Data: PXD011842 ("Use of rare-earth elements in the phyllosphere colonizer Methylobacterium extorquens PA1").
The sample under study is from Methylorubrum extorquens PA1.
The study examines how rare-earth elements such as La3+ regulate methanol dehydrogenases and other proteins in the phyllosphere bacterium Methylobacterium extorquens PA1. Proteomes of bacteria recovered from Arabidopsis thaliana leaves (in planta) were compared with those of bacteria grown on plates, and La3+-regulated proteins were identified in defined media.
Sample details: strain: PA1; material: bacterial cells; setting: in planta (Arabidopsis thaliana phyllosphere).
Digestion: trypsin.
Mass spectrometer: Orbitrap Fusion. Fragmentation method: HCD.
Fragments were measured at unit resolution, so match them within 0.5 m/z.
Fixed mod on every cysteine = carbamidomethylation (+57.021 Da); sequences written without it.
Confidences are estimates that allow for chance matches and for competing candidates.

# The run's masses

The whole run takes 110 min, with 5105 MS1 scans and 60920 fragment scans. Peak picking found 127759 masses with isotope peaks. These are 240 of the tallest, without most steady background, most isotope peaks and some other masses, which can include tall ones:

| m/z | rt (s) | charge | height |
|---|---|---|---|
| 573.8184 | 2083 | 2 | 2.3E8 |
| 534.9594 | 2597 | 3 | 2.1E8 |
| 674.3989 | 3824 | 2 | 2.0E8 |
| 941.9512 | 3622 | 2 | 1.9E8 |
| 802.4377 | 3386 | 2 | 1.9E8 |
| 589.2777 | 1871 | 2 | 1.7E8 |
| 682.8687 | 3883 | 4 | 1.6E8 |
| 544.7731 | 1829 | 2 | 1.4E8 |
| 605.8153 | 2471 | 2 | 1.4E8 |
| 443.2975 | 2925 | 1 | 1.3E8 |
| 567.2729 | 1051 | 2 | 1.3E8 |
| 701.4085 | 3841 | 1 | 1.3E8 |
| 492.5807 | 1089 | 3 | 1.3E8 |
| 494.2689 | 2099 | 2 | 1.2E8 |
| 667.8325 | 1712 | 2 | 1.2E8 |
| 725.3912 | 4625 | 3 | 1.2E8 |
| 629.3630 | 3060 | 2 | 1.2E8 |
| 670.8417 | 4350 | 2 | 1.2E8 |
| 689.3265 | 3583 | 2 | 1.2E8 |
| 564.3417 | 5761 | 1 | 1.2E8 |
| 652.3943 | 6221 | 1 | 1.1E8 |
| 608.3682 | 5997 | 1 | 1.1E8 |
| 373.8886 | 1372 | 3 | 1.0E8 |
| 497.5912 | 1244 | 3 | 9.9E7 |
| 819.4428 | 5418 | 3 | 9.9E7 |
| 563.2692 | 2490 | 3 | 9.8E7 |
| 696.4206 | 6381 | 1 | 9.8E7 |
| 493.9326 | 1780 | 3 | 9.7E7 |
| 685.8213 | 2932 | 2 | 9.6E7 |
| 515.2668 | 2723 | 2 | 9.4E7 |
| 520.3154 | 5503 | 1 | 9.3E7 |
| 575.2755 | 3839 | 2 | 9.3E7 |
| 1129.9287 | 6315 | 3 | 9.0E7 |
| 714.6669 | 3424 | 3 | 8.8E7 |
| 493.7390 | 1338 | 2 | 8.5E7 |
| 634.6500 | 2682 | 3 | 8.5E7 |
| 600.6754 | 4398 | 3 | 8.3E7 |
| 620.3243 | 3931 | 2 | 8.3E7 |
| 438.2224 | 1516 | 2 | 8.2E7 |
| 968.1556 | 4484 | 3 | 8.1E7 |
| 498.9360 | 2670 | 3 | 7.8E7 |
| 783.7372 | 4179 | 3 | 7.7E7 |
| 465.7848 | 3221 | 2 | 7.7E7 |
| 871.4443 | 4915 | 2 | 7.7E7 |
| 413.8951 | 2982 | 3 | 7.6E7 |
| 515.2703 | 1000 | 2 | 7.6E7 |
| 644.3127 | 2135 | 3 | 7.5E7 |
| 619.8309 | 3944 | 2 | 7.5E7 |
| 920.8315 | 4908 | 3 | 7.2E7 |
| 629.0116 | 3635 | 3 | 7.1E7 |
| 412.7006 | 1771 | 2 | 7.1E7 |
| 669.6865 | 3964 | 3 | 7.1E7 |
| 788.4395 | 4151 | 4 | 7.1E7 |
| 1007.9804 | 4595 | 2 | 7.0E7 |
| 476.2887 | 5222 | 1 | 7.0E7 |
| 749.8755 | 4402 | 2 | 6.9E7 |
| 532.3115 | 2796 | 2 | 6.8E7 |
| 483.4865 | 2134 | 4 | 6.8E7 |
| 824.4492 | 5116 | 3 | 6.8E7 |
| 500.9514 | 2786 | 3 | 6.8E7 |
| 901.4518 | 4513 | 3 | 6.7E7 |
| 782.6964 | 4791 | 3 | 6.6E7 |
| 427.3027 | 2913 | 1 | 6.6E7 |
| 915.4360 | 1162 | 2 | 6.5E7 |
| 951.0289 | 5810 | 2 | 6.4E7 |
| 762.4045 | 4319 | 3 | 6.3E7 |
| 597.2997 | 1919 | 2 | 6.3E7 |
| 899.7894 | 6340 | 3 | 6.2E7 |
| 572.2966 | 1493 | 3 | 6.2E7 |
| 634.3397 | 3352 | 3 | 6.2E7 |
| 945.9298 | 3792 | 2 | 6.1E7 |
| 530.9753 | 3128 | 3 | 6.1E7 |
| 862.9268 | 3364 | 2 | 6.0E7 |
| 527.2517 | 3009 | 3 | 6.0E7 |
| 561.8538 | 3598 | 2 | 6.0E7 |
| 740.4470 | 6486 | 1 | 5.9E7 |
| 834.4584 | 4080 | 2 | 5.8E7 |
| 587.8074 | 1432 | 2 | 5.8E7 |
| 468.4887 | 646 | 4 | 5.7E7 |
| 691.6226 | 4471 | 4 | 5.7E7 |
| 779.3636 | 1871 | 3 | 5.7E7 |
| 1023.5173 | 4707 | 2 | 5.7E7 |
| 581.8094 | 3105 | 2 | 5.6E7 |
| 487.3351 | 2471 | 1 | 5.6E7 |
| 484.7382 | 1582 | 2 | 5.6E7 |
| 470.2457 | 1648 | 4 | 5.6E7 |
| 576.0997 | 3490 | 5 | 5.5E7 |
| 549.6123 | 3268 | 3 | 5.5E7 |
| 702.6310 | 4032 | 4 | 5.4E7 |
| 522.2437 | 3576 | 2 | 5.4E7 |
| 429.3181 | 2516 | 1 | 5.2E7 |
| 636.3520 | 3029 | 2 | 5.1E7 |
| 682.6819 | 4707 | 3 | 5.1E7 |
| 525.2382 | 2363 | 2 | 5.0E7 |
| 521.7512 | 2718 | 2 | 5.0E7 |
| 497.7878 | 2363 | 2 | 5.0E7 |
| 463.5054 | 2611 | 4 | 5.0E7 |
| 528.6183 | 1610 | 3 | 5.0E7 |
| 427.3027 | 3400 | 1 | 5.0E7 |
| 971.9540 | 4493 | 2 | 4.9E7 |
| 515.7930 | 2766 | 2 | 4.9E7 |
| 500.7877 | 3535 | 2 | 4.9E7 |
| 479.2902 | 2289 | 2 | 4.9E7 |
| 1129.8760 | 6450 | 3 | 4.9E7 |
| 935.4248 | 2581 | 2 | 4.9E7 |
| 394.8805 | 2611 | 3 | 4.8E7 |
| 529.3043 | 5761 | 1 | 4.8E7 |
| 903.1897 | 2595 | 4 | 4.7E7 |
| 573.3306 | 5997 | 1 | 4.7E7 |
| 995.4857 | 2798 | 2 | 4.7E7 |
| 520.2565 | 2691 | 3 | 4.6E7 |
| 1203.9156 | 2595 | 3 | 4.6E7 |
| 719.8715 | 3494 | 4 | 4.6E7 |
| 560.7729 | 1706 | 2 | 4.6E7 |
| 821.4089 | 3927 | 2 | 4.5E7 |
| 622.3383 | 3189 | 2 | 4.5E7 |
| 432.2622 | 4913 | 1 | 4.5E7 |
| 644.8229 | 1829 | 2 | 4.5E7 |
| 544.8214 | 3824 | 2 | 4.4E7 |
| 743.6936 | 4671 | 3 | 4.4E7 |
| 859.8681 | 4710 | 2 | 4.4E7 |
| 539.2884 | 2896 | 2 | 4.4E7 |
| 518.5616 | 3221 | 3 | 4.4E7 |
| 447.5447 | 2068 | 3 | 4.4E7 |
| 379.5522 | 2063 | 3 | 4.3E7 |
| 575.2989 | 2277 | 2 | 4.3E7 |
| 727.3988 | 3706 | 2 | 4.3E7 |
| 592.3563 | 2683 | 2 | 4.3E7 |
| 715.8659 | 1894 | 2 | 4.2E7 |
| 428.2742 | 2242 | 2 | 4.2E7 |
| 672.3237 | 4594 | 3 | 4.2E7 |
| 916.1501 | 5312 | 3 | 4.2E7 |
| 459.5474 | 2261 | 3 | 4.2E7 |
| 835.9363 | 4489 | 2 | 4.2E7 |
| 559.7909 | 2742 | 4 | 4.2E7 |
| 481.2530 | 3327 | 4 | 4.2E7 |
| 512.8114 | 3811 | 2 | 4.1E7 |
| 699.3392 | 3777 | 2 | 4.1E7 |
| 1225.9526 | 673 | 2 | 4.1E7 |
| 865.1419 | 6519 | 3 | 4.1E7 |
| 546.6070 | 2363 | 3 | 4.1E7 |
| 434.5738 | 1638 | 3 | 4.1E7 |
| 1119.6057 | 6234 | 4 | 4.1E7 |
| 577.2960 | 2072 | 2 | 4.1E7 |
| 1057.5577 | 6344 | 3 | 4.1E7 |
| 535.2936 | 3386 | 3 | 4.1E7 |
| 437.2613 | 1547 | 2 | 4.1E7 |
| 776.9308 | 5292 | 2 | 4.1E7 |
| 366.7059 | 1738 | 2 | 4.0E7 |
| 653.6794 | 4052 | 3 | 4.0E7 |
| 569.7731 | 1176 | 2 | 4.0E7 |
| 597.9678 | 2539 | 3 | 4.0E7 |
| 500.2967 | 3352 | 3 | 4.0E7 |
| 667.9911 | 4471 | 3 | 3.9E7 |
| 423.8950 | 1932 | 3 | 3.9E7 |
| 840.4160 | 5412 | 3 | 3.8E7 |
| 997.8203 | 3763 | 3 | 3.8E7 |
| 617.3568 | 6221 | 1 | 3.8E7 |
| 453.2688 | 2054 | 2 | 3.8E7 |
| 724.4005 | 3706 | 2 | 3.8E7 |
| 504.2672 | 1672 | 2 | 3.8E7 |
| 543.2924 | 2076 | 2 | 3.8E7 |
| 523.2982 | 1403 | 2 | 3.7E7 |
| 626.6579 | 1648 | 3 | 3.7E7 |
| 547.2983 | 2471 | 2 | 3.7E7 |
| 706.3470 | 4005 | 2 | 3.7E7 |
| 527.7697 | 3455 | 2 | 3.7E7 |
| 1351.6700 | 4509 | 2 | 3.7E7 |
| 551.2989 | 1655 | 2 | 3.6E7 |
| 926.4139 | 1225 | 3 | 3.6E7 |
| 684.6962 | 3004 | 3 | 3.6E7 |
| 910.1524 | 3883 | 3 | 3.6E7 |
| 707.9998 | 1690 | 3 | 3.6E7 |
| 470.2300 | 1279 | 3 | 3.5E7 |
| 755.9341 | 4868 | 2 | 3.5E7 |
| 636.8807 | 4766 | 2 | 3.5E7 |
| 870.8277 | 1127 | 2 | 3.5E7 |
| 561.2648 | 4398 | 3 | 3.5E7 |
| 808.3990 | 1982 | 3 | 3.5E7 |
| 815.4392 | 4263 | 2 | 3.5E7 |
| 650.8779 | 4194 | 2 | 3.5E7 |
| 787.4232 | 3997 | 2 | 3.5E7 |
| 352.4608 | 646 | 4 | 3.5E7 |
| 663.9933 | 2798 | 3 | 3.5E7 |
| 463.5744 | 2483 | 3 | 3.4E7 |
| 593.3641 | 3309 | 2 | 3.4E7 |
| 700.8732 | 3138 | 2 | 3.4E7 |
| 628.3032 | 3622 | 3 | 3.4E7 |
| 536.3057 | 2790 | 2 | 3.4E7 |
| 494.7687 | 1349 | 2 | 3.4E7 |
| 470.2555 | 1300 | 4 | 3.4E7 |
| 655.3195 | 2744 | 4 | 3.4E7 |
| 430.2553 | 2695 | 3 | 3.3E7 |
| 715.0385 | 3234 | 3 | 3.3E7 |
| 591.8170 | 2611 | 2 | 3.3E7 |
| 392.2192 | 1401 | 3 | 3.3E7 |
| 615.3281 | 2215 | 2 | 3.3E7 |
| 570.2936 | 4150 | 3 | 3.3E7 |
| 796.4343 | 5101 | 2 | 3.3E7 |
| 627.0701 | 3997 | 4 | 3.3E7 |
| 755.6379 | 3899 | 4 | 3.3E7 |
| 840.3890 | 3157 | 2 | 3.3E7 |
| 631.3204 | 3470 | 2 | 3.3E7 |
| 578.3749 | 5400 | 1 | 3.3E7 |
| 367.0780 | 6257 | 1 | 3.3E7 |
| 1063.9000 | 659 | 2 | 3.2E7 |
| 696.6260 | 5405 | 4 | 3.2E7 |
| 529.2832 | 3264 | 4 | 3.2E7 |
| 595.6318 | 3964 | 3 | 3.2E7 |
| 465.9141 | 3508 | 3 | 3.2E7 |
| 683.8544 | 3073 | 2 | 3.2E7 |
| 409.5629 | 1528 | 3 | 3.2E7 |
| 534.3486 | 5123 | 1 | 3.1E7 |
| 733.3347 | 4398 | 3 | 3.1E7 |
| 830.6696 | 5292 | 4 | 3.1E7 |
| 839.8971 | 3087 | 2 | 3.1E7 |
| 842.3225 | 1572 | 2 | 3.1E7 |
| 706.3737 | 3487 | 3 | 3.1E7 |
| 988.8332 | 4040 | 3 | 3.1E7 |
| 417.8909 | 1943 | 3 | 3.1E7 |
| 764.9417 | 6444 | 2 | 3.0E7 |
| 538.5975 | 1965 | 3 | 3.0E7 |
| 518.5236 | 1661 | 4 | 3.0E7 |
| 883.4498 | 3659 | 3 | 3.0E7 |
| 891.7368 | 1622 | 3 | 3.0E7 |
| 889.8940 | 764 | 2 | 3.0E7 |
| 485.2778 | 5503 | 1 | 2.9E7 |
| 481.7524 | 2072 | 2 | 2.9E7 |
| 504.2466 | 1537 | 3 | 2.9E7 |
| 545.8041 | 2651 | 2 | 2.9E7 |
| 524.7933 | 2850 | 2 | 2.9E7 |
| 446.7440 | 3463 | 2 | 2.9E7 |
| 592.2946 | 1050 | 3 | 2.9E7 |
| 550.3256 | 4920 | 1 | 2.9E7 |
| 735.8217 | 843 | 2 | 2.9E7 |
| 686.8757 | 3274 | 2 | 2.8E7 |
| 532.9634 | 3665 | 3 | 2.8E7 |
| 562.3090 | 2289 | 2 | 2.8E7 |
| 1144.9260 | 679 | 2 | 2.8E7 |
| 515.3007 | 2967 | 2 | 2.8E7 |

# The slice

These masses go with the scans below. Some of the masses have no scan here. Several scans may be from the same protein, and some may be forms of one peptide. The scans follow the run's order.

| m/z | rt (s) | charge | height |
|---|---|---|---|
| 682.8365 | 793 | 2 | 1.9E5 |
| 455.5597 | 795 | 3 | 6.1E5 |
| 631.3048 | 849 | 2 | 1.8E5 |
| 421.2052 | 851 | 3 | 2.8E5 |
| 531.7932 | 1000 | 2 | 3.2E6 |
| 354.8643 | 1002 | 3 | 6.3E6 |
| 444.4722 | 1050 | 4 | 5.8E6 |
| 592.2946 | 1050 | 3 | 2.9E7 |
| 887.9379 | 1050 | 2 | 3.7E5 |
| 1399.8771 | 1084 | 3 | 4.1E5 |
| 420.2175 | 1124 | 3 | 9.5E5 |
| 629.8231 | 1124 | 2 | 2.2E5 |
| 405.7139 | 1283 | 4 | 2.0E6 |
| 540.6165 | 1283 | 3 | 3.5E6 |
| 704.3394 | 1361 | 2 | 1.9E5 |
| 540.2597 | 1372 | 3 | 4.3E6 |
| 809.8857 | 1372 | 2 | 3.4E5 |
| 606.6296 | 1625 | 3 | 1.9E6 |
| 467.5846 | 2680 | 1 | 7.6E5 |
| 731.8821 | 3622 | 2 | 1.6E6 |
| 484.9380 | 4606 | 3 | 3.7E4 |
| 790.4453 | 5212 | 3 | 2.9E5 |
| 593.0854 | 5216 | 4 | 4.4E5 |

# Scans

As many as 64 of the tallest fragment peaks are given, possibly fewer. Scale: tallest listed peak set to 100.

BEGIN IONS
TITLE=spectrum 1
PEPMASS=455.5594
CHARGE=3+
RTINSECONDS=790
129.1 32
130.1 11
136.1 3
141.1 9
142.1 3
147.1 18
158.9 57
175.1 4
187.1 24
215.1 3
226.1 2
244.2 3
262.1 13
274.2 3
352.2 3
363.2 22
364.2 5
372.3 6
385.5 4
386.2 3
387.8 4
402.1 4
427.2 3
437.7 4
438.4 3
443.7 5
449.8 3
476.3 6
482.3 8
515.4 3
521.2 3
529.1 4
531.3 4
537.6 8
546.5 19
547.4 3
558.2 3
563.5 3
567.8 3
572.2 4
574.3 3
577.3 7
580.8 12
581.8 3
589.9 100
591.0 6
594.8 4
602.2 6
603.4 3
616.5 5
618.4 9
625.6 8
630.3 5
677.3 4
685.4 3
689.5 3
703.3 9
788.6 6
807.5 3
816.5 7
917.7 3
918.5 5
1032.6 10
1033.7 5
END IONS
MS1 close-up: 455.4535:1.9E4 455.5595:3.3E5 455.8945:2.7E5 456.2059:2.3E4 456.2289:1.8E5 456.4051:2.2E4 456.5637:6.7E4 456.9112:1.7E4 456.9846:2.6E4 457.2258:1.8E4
Interpreted peaks: y1 at 147.1, y2 at 262.1, y3 at 363.2, y4 at 476.3, y5 at 577.3, y7 at 807.5, y8 2+ at 482.3, y9 2+ at 546.5, y10 2+ at 589.9, y11 2+ at 625.6, b2 at 187.1, b3 at 274.2, b4 at 402.1, b5 at 558.2, y1-H2O at 129.1, y2-H2O at 244.2, y10-H2O 2+ at 580.8, a2 at 158.9, y3 isotope at 364.2
Peptide call: DASQRTETITDK
Conf.: 0.99
Lower-ranked matches: none close
From: DUF2382 domain-containing protein (BK022_02680, A0A1S1P4M4, Methylorubrum extorquens)

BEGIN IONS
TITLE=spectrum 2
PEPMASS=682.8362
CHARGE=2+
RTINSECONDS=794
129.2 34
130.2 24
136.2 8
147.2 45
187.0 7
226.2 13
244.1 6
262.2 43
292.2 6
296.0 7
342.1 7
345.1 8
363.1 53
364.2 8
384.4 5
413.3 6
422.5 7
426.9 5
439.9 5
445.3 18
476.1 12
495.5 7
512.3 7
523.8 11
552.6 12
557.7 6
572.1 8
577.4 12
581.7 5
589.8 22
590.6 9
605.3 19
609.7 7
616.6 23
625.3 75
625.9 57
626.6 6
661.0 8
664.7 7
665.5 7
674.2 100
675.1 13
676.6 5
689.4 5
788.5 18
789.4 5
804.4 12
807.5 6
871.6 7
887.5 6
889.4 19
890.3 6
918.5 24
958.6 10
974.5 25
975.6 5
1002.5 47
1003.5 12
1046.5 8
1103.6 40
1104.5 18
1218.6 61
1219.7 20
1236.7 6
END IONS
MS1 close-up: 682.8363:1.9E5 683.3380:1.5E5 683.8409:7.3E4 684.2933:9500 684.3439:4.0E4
Same neutral mass as scan 1, in a different charge state and at about the same time. Shared peaks include scan 1's b2, y1, y2, y3, y5, y7, y10 2+ and y11 2+.
Interpreted peaks: y1 at 147.2, y2 at 262.2, y3 at 363.1, y5 at 577.4, y7 at 807.5, y10 2+ at 589.8, y11 2+ at 625.3, b2 at 187.0, b7 at 788.5, b8 at 889.4, b8 2+ at 445.3, b9 at 1002.5, b10 at 1103.6, b10 2+ at 552.6, b11 at 1218.6, y1-H2O at 129.2, y2-H2O at 244.1, y6-NH3 at 689.4, b8-H2O at 871.6, a9 at 974.5, parent-H2O 2+ at 674.2, y3 isotope at 364.2, b8 isotope at 890.3, b9 isotope at 1003.5, b10 isotope at 1104.5, b11 isotope at 1219.7
Peptide call: DASQRTETITDK
Conf.: 0.99
Lower-ranked matches: none close
From: DUF2382 domain-containing protein (BK022_02680, A0A1S1P4M4, Methylorubrum extorquens)

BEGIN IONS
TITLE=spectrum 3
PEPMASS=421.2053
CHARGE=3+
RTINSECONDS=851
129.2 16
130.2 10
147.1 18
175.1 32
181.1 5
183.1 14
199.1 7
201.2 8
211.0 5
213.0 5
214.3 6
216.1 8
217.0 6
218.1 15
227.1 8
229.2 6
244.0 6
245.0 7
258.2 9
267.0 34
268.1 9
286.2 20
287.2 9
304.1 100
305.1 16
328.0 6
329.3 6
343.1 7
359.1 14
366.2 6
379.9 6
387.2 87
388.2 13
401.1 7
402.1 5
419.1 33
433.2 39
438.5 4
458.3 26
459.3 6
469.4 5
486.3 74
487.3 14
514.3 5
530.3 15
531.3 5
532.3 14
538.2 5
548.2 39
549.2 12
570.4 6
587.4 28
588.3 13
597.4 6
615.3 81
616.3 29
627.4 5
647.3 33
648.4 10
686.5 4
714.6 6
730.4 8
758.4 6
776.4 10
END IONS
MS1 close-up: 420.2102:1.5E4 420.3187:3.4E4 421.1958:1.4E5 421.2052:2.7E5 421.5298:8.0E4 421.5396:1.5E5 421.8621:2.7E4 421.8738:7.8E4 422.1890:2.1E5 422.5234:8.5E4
Interpreted peaks: y1 at 175.1, y2 at 304.1, y3 at 419.1, y4 at 548.2, y5 at 647.3, y6 at 776.4, b2 at 258.2, b3 at 387.2, b4 at 486.3, b5 at 615.3, y2-H2O at 286.2, y4-H2O at 530.3, a1 at 129.2, a3 at 359.1, a4 at 458.3, b3 isotope at 388.2, b4 isotope at 487.3, y4-H2O isotope at 531.3, y4 isotope at 549.2, b5 isotope at 616.3, y5 isotope at 648.4
Peptide call: RTEVEVEDER
Conf.: 0.99
Lower-ranked matches: none close
From: DUF2382 domain-containing protein (BK022_02680, A0A1S1P4M4, Methylorubrum extorquens)

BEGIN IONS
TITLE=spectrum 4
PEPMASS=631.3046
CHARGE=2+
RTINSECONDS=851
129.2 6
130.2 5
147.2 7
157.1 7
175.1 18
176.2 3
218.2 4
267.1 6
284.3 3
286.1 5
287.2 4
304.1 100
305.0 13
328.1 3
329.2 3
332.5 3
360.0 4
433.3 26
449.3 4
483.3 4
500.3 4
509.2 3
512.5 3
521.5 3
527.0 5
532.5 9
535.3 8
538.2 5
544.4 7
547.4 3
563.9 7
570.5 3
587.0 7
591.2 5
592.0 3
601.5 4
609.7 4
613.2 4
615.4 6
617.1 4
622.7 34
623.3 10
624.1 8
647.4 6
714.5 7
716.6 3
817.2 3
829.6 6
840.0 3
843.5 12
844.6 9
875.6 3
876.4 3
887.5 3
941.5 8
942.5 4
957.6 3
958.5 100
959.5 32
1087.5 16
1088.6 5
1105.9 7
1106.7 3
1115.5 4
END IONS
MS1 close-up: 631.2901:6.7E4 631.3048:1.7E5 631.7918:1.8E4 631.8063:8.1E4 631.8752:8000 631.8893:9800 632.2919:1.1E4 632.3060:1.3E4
Same neutral mass as scan 3, at another charge and at about the same time. The peaks in common include scan 3's b5, y1, y2 and y5.
Interpreted peaks: y1 at 175.1, y2 at 304.1, y5 at 647.4, y7 at 875.6, b5 at 615.4, b6 at 714.5, b7 at 843.5, b8 at 958.5, b9 at 1087.5, y1-H2O at 157.1, y2-H2O at 286.1, b8-NH3 at 941.5, b9-H2O 2+ at 535.3, a1 at 129.2, parent-H2O 2+ at 622.7, parent-NH3 2+ at 623.3, b7 isotope at 844.6, b8-NH3 isotope at 942.5, b8 isotope at 959.5
Peptide call: RTEVEVEDER
Conf.: 0.99
Lower-ranked matches: none close
From: DUF2382 domain-containing protein (BK022_02680, A0A1S1P4M4, Methylorubrum extorquens)

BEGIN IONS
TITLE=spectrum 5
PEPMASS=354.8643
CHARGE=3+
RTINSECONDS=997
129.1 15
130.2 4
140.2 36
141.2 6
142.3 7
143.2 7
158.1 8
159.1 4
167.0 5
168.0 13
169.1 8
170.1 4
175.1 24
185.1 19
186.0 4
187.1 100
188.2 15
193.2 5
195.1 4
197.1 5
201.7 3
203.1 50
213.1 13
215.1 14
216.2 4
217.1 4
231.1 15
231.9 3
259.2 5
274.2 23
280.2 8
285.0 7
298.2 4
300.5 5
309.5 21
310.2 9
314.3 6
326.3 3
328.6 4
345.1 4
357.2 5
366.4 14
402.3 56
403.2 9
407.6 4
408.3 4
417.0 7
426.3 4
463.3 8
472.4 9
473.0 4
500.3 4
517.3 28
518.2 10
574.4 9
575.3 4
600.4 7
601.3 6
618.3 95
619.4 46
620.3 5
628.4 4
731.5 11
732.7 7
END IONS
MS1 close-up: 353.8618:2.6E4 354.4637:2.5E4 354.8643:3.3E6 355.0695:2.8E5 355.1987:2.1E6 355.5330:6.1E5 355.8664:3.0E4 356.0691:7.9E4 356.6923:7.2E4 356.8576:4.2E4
Interpreted peaks: y1 at 175.1, y2 at 274.2, y3 at 402.3, y4 at 517.3, y4 2+ at 259.2, y5 at 618.3, y5 2+ at 309.5, y6 at 731.5, y6 2+ at 366.4, b2 at 231.1, y1-NH3 at 158.1, y8-H2O 2+ at 472.4, b2-H2O at 213.1, a2 at 203.1, y3 isotope at 403.2, y4 isotope at 518.2, y5 isotope at 619.4, y6 isotope at 732.7
Peptide call: TETITDKVR
Conf.: 0.99
Lower-ranked matches: none close
From: DUF2382 domain-containing protein (BK022_02680, A0A1S1P4M4, Methylorubrum extorquens)

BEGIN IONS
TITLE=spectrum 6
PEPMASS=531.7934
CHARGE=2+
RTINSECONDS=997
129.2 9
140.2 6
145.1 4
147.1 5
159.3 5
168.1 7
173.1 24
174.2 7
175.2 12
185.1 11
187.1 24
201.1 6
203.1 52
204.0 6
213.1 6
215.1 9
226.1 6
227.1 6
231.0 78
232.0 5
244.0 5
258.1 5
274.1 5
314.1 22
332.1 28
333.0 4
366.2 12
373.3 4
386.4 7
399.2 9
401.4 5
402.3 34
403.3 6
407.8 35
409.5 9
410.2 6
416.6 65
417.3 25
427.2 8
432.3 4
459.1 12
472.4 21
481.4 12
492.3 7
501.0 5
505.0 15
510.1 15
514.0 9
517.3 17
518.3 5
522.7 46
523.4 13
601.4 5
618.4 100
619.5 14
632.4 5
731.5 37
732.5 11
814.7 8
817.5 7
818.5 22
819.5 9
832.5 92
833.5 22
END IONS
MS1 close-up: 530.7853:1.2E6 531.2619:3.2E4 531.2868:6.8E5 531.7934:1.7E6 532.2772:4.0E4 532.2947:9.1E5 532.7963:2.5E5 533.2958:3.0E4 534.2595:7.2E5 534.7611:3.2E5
Same neutral mass as scan 5, at another charge and at about the same time. Shared peaks include that scan's b2, y1, y2, y3, y4, y5, y6 and y6 2+.
Interpreted peaks: y1 at 175.2, y2 at 274.1, y3 at 402.3, y4 at 517.3, y5 at 618.4, y6 at 731.5, y6 2+ at 366.2, y7 at 832.5, y7 2+ at 416.6, y8 2+ at 481.4, b2 at 231.0, b3 at 332.1, y5-NH3 at 601.4, b2-H2O at 213.1, b3-H2O at 314.1, b4-H2O at 427.2, a2 at 203.1, parent-H2O 2+ at 522.7, y3 isotope at 403.3, y5 isotope at 619.5, y6 isotope at 732.5, y7 isotope at 833.5
Peptide call: TETITDKVR
Conf.: 0.99
Lower-ranked matches: none close
From: DUF2382 domain-containing protein (BK022_02680, A0A1S1P4M4, Methylorubrum extorquens)

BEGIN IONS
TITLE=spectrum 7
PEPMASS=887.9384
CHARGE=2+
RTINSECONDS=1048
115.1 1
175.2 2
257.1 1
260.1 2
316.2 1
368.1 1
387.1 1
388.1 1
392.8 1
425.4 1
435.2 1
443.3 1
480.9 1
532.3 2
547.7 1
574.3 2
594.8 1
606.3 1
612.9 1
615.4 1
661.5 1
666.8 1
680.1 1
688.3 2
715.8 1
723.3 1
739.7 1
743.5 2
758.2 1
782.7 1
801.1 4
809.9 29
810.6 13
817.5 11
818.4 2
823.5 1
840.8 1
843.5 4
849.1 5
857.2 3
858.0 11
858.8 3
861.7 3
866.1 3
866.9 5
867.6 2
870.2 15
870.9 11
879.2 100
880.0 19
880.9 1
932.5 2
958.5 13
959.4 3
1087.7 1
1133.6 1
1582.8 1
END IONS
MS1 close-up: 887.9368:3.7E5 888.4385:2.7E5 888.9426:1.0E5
Against scan 4, the neutral mass is about 513.27 Da heavier. The peaks in common include scan 4's b7 and b8. Shifted by that mass: scan 4's y2 to 817.5 (y7 here).
Interpreted peaks: y7 at 817.5, y8 at 932.5, y14 2+ at 809.9, b7 at 843.5, b8 at 958.5, parent-H2O 2+ at 879.2, y7 isotope at 818.4, b8 isotope at 959.4
Peptide call: RTEVEVEDERGNVSR
Conf.: 0.99
Lower-ranked matches: none close
From: DUF2382 domain-containing protein (BK022_02680, A0A1S1P4M4, Methylorubrum extorquens)

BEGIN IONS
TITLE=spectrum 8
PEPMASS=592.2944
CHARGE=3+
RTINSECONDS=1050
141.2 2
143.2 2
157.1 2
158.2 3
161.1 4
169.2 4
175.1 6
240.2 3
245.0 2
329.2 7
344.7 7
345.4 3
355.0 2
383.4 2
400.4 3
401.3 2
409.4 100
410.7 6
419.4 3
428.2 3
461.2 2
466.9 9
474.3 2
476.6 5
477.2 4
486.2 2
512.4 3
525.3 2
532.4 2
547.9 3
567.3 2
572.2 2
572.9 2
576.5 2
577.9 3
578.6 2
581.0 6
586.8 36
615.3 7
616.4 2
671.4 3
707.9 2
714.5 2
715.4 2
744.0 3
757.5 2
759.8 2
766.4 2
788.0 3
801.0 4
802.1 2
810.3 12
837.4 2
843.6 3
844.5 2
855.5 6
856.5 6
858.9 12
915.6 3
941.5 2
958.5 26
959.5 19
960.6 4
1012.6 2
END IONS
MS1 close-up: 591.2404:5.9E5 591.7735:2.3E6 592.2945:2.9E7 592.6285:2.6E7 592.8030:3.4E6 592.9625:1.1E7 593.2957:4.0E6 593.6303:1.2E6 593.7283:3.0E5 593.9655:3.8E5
Same neutral mass as scan 7, in a different charge state and at about the same time. The peaks in common include that scan's b7, b8 and y14 2+.
Interpreted peaks: y1 at 175.1, y5 at 532.4, y7 2+ at 409.4, y8 2+ at 466.9, y10 2+ at 581.0, y14 2+ at 810.3, b5 at 615.3, b7 at 843.6, b8 at 958.5, b13 2+ at 757.5, y1-H2O at 157.1, y6-NH3 at 671.4, b2-H2O at 240.2, b5 isotope at 616.4, b8 isotope at 959.5
Peptide call: RTEVEVEDERGNVSR
Conf.: 0.99
Lower-ranked matches: none close
From: DUF2382 domain-containing protein (BK022_02680, A0A1S1P4M4, Methylorubrum extorquens)

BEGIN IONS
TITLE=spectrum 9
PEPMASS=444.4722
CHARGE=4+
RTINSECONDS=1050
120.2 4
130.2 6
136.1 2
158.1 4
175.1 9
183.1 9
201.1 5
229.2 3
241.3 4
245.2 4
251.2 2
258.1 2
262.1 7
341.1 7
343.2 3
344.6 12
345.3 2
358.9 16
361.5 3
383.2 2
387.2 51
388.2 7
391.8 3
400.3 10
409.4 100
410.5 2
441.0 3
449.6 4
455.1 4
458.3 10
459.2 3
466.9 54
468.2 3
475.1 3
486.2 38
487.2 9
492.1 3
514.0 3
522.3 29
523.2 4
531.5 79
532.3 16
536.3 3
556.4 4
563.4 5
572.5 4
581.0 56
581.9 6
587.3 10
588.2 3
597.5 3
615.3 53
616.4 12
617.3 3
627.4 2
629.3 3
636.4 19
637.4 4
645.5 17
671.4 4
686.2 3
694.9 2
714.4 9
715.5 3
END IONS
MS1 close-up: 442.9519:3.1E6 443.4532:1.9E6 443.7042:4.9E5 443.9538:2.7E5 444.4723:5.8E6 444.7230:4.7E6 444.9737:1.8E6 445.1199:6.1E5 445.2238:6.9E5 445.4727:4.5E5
Same neutral mass as scan 8, in a different charge state and at about the same time. Shared peaks include that scan's b5, y1, y5, y7 2+, y8 2+ and y10 2+.
Interpreted peaks: y1 at 175.1, y2 at 262.1, y5 at 532.3, y7 2+ at 409.4, y8 2+ at 466.9, y9 2+ at 531.5, y10 2+ at 581.0, y11 2+ at 645.5, y12 2+ at 694.9, b2 at 258.1, b3 at 387.2, b4 at 486.2, b5 at 615.3, b6 at 714.4, y1-NH3 at 158.1, y2-NH3 at 245.2, y3-H2O at 343.2, y6-NH3 at 671.4, y7-H2O 2+ at 400.3, y9-H2O 2+ at 522.3, y11-H2O 2+ at 636.4, b4-H2O at 468.2, a5 at 587.3, b3 isotope at 388.2, b4 isotope at 487.2, b5 isotope at 616.4, b6 isotope at 715.5
Peptide call: RTEVEVEDERGNVSR
Conf.: 0.99
Lower-ranked matches: none close
From: DUF2382 domain-containing protein (BK022_02680, A0A1S1P4M4, Methylorubrum extorquens)

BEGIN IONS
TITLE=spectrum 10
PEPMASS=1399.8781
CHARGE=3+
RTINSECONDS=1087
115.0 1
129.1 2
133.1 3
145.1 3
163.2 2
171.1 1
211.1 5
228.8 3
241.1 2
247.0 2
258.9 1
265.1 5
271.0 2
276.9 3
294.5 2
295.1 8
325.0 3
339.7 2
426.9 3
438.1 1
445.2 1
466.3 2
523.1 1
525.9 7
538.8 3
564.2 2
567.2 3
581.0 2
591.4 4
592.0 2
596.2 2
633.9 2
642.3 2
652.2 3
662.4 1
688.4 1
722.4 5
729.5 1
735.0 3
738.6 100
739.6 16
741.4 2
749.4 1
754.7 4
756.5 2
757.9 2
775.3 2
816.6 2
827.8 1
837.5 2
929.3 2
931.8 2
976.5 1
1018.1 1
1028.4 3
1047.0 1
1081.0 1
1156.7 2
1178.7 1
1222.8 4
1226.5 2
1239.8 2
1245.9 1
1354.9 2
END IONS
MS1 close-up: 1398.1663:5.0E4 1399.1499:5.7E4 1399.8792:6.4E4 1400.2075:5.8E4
Interpreted peaks: nothing assigned
Peptide call: no reliable match

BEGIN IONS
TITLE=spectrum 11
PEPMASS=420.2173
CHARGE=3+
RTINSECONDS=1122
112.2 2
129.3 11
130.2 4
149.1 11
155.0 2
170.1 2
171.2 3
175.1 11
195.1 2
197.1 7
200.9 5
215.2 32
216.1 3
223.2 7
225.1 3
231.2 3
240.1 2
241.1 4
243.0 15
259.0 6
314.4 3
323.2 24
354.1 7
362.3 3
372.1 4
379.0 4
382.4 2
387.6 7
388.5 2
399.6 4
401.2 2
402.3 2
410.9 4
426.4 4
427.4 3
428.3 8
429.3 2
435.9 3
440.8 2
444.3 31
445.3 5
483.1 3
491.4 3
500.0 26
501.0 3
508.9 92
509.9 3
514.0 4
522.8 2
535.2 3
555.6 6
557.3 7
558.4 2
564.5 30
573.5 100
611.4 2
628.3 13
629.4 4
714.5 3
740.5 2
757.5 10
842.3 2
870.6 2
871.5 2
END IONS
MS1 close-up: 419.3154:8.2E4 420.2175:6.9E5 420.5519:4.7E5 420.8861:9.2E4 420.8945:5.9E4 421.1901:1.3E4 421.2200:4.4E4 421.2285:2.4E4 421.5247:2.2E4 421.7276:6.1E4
Interpreted peaks: y1 at 175.1, y5 2+ at 323.2, y7 2+ at 444.3, y8 2+ at 508.9, y9 2+ at 573.5, b2 at 243.0, b3 at 372.1, y5-NH3 at 628.3, y6-NH3 at 757.5, y8-H2O 2+ at 500.0, y9-H2O 2+ at 564.5, b2-H2O at 225.1, b3-H2O at 354.1, a2 at 215.2, y5-NH3 isotope at 629.4
Peptide call: IEELEAENRR
Conf.: 0.99
Lower-ranked matches: none close
From: histidine kinase (TK0001_3029, A0A2N9AQJ6, Methylorubrum extorquens)

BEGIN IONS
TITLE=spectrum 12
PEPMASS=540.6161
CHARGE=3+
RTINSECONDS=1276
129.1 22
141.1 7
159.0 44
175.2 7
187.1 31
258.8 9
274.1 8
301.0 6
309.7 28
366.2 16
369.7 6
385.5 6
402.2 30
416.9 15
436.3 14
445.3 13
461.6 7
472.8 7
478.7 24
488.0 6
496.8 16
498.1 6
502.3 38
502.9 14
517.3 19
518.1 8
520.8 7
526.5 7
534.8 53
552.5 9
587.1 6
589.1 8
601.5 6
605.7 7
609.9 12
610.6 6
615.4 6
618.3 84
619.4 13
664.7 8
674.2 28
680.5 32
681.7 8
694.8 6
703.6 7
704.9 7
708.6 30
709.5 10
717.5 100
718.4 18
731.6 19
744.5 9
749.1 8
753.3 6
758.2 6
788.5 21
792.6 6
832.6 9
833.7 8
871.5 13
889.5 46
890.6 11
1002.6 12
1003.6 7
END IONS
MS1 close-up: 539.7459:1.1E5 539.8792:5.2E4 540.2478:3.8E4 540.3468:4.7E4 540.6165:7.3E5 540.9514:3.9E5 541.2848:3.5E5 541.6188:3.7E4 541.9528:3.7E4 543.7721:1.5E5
Compared with scan 2, this peptide measures about 255.17 Da heavier. Shared peaks include scan 2's b2, b7, b8, b8 2+, b9 and b10 2+. Moved by the same mass, divided by the ion's charge: that scan's y2 to 517.3 (y4 here), y3 to 618.3 (y5 here), y5 to 832.6 (y7 here), y10 2+ to 717.5 (y12 2+ here).
Interpreted peaks: y1 at 175.2, y4 at 517.3, y5 at 618.3, y5 2+ at 309.7, y6 at 731.6, y6 2+ at 366.2, y7 at 832.6, y7 2+ at 416.9, y12 2+ at 717.5, y12 3+ at 478.7, b2 at 187.1, b7 at 788.5, b8 at 889.5, b8 2+ at 445.3, b9 at 1002.6, b10 2+ at 552.5, y12-H2O 2+ at 708.6, b8-H2O at 871.5, b8-H2O 2+ at 436.3, a2 at 159.0, b4 or y3 at 402.2, b11 2+ or y10 2+ at 609.9, y11 2+ or b12 2+ at 674.2, parent-H2O 3+ at 534.8, y5 isotope at 619.4, b8 isotope at 890.6, b9 isotope at 1003.6
Peptide call: DASQRTETITDKVR
Conf.: 0.99
Lower-ranked matches: none close
From: DUF2382 domain-containing protein (BK022_02680, A0A1S1P4M4, Methylorubrum extorquens)

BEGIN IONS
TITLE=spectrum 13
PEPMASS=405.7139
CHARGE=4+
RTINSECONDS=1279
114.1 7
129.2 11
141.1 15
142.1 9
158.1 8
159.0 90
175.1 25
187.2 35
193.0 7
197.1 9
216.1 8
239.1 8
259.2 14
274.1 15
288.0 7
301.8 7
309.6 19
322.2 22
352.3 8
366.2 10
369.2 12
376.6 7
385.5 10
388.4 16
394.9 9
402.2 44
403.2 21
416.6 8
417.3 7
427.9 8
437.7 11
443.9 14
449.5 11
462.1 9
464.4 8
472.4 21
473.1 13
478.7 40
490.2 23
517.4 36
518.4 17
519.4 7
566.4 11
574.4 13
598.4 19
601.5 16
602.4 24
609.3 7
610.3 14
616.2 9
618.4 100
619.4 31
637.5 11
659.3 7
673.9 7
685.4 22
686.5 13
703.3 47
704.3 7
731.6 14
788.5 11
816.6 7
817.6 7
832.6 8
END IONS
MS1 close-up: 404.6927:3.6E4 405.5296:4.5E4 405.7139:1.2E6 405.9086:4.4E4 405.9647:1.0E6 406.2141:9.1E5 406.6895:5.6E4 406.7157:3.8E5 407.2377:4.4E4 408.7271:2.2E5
Same neutral mass as scan 12, at another charge and at about the same time. Recurring here: that scan's b7, y1, y4, y5, y6, y6 2+, y7 and y12 3+.
Interpreted peaks: y1 at 175.1, y4 at 517.4, y4 2+ at 259.2, y5 at 618.4, y6 at 731.6, y6 2+ at 366.2, y7 at 832.6, y12 3+ at 478.7, b2 at 187.2, b6 at 659.3, b7 at 788.5, b7 2+ at 394.9, y1-NH3 at 158.1, a2 at 159.0, b3 or y2 at 274.1, y3 or b4 at 402.2, y5 isotope at 619.4
Peptide call: DASQRTETITDKVR
Conf.: 0.99
Lower-ranked matches: none close
From: DUF2382 domain-containing protein (BK022_02680, A0A1S1P4M4, Methylorubrum extorquens)

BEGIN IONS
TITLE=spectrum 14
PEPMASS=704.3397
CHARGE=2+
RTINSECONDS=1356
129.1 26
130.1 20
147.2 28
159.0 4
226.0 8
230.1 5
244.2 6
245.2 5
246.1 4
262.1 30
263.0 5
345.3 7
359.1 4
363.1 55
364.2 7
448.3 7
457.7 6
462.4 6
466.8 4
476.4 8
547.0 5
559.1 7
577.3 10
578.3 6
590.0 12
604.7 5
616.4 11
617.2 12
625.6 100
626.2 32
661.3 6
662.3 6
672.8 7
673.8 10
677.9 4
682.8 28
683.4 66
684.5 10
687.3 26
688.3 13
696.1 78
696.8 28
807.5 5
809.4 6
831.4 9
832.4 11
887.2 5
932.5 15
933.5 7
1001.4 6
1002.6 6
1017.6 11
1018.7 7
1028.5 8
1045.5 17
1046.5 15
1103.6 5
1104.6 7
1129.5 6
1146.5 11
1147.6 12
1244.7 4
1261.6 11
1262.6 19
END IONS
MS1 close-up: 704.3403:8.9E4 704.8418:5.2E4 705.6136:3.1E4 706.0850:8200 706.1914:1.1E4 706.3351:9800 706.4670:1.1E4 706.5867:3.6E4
Compared with scan 2, this peptide measures about 43.01 Da heavier. Recurring here: scan 2's y1, y2, y3, y5, y7, y10 2+ and y11 2+. Moved by the same mass: that scan's b2 to 230.1, b7 to 831.4, b8 to 932.5, b9 to 1045.5, b10 to 1146.5.
Interpreted peaks: y1 at 147.2, y2 at 262.1, y3 at 363.1, y4 at 476.4, y5 at 577.3, y7 at 807.5, y10 2+ at 590.0, y11 2+ at 625.6, b1 at 159.0, b2 at 230.1, b7 at 831.4, b8 at 932.5, b9 at 1045.5, b10 at 1146.5, b11 at 1261.6, y1-H2O at 129.1, y2-H2O at 244.2, y11-H2O 2+ at 616.4, b9-NH3 at 1028.5, b10-NH3 at 1129.5, b11-NH3 at 1244.7, y3 isotope at 364.2, b8 isotope at 933.5
Peptide call: (carb)-DASQRTETITDK
Conf.: 0.85
Lower-ranked matches: none of these [0.15]
From: DUF2382 domain-containing protein (BK022_02680, A0A1S1P4M4, Methylorubrum extorquens)

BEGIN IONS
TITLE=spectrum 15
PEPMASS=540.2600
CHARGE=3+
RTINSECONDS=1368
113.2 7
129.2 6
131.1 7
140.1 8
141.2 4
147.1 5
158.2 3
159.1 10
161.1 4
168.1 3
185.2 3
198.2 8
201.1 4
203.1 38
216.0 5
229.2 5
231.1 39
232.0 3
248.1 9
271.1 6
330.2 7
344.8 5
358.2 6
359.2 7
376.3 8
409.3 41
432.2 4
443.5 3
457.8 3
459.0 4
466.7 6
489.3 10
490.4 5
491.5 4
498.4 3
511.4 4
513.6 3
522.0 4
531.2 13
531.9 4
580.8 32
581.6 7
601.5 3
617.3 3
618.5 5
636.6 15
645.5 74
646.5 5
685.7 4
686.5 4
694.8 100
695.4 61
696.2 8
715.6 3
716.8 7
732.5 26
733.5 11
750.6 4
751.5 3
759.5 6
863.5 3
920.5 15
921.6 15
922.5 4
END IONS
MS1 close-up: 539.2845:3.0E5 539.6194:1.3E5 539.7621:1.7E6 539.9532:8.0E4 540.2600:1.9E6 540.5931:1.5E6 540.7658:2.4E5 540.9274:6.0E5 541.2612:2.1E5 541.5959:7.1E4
Relative to scan 9, this peptide measures about 156.10 Da lighter. Shared peaks include that scan's y7 2+, y9 2+, y10 2+, y11 2+ and y12 2+. Moved by the same mass: that scan's b3 to 231.1 (b2 here), b4 to 330.2 (b3 here).
Interpreted peaks: y7 2+ at 409.3, y9 2+ at 531.2, y10 2+ at 580.8, y11 2+ at 645.5, y12 2+ at 694.8, y13 2+ at 759.5, b2 at 231.1, b3 at 330.2, a2 at 203.1, y11-H2O 2+ or y11-NH3 2+ at 636.6
Peptide call: TEVEVEDERGNVSR
Conf.: 0.95
Lower-ranked matches: none close
From: DUF2382 domain-containing protein (BK022_02680, A0A1S1P4M4, Methylorubrum extorquens)

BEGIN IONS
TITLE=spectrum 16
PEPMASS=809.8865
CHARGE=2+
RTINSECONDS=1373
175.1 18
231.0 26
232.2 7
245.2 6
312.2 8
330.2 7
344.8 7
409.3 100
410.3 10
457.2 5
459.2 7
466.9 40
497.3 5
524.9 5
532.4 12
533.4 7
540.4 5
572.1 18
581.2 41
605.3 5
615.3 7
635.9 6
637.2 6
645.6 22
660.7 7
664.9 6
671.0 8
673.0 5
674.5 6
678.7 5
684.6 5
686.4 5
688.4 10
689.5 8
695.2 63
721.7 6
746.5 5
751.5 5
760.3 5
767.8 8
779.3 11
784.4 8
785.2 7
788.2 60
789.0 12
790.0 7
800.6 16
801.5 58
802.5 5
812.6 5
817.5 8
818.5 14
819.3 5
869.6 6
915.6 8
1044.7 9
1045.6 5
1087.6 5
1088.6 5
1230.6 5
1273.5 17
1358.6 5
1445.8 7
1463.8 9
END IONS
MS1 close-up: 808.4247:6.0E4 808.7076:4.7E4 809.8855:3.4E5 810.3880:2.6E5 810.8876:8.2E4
Same neutral mass as scan 15, in a different charge state and at about the same time. Recurring here: that scan's b2, b3, y7 2+, y10 2+, y11 2+ and y12 2+.
Interpreted peaks: y1 at 175.1, y5 at 532.4, y6 at 688.4, y7 at 817.5, y7 2+ at 409.3, y8 2+ at 466.9, y10 2+ at 581.2, y11 2+ at 645.6, y12 2+ at 695.2, b2 at 231.0, b3 at 330.2, b4 at 459.2, b9 at 1087.6, y2-NH3 at 245.2, y4-H2O at 457.2, b3-H2O at 312.2, b5-H2O at 540.4, b7-H2O at 784.4, a11 at 1230.6
Peptide call: TEVEVEDERGNVSR
Conf.: 0.99
Lower-ranked matches: none close
From: DUF2382 domain-containing protein (BK022_02680, A0A1S1P4M4, Methylorubrum extorquens)

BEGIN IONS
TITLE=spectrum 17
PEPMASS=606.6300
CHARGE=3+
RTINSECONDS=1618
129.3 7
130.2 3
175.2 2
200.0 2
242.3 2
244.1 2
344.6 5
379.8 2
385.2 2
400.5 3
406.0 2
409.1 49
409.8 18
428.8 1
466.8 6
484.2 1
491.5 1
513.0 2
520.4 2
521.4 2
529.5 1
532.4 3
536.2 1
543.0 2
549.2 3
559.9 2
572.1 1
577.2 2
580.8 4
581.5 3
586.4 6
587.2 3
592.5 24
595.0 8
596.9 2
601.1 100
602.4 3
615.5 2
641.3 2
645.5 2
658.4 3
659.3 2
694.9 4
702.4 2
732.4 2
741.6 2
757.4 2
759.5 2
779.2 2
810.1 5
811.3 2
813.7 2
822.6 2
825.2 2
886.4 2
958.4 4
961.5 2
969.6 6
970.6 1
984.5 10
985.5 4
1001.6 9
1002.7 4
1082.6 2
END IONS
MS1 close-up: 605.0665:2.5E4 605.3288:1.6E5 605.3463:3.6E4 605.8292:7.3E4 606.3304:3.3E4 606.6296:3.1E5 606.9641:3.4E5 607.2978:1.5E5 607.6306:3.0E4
Relative to scan 8, the neutral mass is about 43.01 Da heavier. Shared peaks include that scan's y5, y7 2+, y8 2+, y10 2+ and y14 2+. Moved by the same mass: scan 8's b5 to 658.4, b8 to 1001.6.
Interpreted peaks: y5 at 532.4, y7 2+ at 409.1, y8 2+ at 466.8, y10 2+ at 580.8, y11 2+ at 645.5, y12 2+ at 694.9, y14 2+ at 810.1, b5 at 658.4, b8 at 1001.6, b14 2+ at 822.6, y7-H2O 2+ at 400.5, b8-NH3 at 984.5, parent-H2O 3+ at 601.1, b8-NH3 isotope at 985.5, b8 isotope at 1002.7
Peptide call: (carb)-RTEVEVEDERGNVSR
Conf.: 0.75
Lower-ranked matches: none of these [0.25]
From: DUF2382 domain-containing protein (BK022_02680, A0A1S1P4M4, Methylorubrum extorquens), if the peptide is right

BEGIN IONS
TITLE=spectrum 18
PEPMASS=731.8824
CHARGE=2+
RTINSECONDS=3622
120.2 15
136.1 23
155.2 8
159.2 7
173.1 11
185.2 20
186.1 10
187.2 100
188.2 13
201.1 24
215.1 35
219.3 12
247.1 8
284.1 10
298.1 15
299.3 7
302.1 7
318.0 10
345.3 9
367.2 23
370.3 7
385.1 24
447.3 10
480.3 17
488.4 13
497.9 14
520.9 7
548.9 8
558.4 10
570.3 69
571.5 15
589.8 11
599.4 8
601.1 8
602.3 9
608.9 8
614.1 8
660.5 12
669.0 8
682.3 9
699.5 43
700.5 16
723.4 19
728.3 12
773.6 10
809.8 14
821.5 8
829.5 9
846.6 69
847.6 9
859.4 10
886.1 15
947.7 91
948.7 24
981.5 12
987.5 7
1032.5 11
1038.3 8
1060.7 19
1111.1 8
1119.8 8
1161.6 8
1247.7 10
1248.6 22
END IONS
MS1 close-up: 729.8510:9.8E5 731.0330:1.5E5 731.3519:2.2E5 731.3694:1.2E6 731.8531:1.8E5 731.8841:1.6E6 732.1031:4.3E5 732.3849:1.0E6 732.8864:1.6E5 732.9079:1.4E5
Interpreted peaks: y3 at 345.3, y5 at 570.3, y6 at 699.5, y7 at 846.6, y8 at 947.7, y9 at 1060.7, y10 at 1161.6, b2 at 201.1, b3 at 302.1, y7-NH3 at 829.5, b6-H2O at 599.4, a2 at 173.1, a5 at 488.4, immonium F at 120.2, y5 isotope at 571.5, y6 isotope at 700.5, y7 isotope at 847.6, y8 isotope at 948.7
Peptide call: AETTLTFEPQGLR
Conf.: 0.99
Lower-ranked matches: none close
From: histidine kinase (TK0001_3029, A0A2N9AQJ6, Methylorubrum extorquens)

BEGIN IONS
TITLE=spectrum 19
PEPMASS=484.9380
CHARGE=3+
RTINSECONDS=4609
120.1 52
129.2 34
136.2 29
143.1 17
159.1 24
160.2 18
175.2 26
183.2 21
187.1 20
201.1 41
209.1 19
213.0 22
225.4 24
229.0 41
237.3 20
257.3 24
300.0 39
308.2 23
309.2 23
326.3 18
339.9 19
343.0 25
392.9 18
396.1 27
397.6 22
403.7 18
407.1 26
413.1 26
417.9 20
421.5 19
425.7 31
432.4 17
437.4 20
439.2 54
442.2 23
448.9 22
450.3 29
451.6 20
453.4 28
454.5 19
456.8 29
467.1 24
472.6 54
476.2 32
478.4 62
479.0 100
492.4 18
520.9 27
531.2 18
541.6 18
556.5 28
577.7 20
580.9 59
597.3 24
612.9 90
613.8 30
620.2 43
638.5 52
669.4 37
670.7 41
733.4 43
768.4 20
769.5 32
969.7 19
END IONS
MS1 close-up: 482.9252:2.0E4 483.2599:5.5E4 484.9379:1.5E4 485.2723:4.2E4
Interpreted peaks: y1 at 175.2, y5 at 620.2, y6 at 733.4, y9 2+ at 520.9, y10 2+ at 577.7, y11 2+ at 612.9, y12 2+ at 670.7, b2 at 229.0, b3 at 300.0, b4 at 413.1, a2 at 201.1, parent-H2O 3+ at 479.0
Peptide call: LDALAHVLNALM(ox)R
Conf.: 0.99
Lower-ranked matches: none close
From: histidine kinase (TK0001_3029, A0A2N9AQJ6, Methylorubrum extorquens)

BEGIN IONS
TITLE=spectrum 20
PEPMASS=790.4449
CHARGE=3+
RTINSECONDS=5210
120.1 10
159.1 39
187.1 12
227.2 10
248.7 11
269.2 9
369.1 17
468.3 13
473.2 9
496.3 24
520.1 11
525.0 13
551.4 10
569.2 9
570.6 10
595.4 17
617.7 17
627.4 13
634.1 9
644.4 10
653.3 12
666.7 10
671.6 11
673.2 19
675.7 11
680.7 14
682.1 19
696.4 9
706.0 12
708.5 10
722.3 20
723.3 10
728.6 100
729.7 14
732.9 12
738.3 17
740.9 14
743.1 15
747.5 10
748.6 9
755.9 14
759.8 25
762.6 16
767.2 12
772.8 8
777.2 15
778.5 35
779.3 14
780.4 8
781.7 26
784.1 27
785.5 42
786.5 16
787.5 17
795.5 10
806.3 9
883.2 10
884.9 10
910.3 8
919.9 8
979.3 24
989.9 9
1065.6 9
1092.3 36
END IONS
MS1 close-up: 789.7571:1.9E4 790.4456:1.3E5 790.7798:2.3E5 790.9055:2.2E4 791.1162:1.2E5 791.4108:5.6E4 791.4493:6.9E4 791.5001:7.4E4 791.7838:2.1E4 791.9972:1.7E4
Interpreted peaks: y4 at 496.3, y4 2+ at 248.7, y5 at 595.4, y6 at 708.5, y9 at 1065.6, y18 2+ at 979.3, y20 2+ at 1092.3, y20 3+ at 728.6, b2 at 187.1, b12 2+ at 617.7, a2 at 159.1, y18 3+ or b13 2+ at 653.3
Peptide call: SVPEGITLHSLVADELLVHLAR
Conf.: 0.90
Lower-ranked matches: none close
From: histidine kinase (TK0001_3029, A0A2N9AQJ6, Methylorubrum extorquens)

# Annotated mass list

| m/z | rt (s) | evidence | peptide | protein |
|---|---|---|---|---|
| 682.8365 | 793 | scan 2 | DASQRTETITDK | DUF2382 domain-containing protein (A0A1S1P4M4) |
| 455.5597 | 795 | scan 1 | DASQRTETITDK | DUF2382 domain-containing protein (A0A1S1P4M4) |
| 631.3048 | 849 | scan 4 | RTEVEVEDER | DUF2382 domain-containing protein (A0A1S1P4M4) |
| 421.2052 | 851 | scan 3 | RTEVEVEDER | DUF2382 domain-containing protein (A0A1S1P4M4) |
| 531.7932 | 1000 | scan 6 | TETITDKVR | DUF2382 domain-containing protein (A0A1S1P4M4) |
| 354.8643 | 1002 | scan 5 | TETITDKVR | DUF2382 domain-containing protein (A0A1S1P4M4) |
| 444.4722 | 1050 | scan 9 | RTEVEVEDERGNVSR | DUF2382 domain-containing protein (A0A1S1P4M4) |
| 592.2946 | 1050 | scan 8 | RTEVEVEDERGNVSR | DUF2382 domain-containing protein (A0A1S1P4M4) |
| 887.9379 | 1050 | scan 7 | RTEVEVEDERGNVSR | DUF2382 domain-containing protein (A0A1S1P4M4) |
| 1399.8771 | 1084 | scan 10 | unlabelled | - |
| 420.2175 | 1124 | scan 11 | IEELEAENRR | histidine kinase (A0A2N9AQJ6) |
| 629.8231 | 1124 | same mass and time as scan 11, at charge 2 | IEELEAENRR | histidine kinase (A0A2N9AQJ6) |
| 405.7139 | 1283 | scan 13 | DASQRTETITDKVR | DUF2382 domain-containing protein (A0A1S1P4M4) |
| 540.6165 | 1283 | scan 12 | DASQRTETITDKVR | DUF2382 domain-containing protein (A0A1S1P4M4) |
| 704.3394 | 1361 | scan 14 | (carb)-DASQRTETITDK | DUF2382 domain-containing protein (A0A1S1P4M4) |
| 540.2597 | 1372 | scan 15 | TEVEVEDERGNVSR | DUF2382 domain-containing protein (A0A1S1P4M4) |
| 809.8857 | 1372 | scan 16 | TEVEVEDERGNVSR | DUF2382 domain-containing protein (A0A1S1P4M4) |
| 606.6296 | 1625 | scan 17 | (carb)-RTEVEVEDERGNVSR (uncertain) | DUF2382 domain-containing protein (A0A1S1P4M4), if the peptide is right |
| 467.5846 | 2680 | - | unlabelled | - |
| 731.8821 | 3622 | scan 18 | AETTLTFEPQGLR | histidine kinase (A0A2N9AQJ6) |
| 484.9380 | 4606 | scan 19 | LDALAHVLNALM(ox)R | histidine kinase (A0A2N9AQJ6) |
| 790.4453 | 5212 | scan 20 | SVPEGITLHSLVADELLVHLAR | histidine kinase (A0A2N9AQJ6) |
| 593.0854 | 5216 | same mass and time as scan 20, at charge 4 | SVPEGITLHSLVADELLVHLAR | histidine kinase (A0A2N9AQJ6) |

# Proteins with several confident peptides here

- Scans 1, 2, 3, 4, 5, 6, 7, 8, 9, 12, 13, 14, 15 and 16: 6 peptides of DUF2382 domain-containing protein (BK022_02680, A0A1S1P4M4, Methylorubrum extorquens). These scans cover residues 257-285 of its 294 residues. Scan 17 may belong here too.
- Scans 11, 18, 19 and 20: 4 peptides of histidine kinase (TK0001_3029, A0A2N9AQJ6, Methylorubrum extorquens). These scans cover residues 10-19, 69-103 and 204-216 of its 234 residues.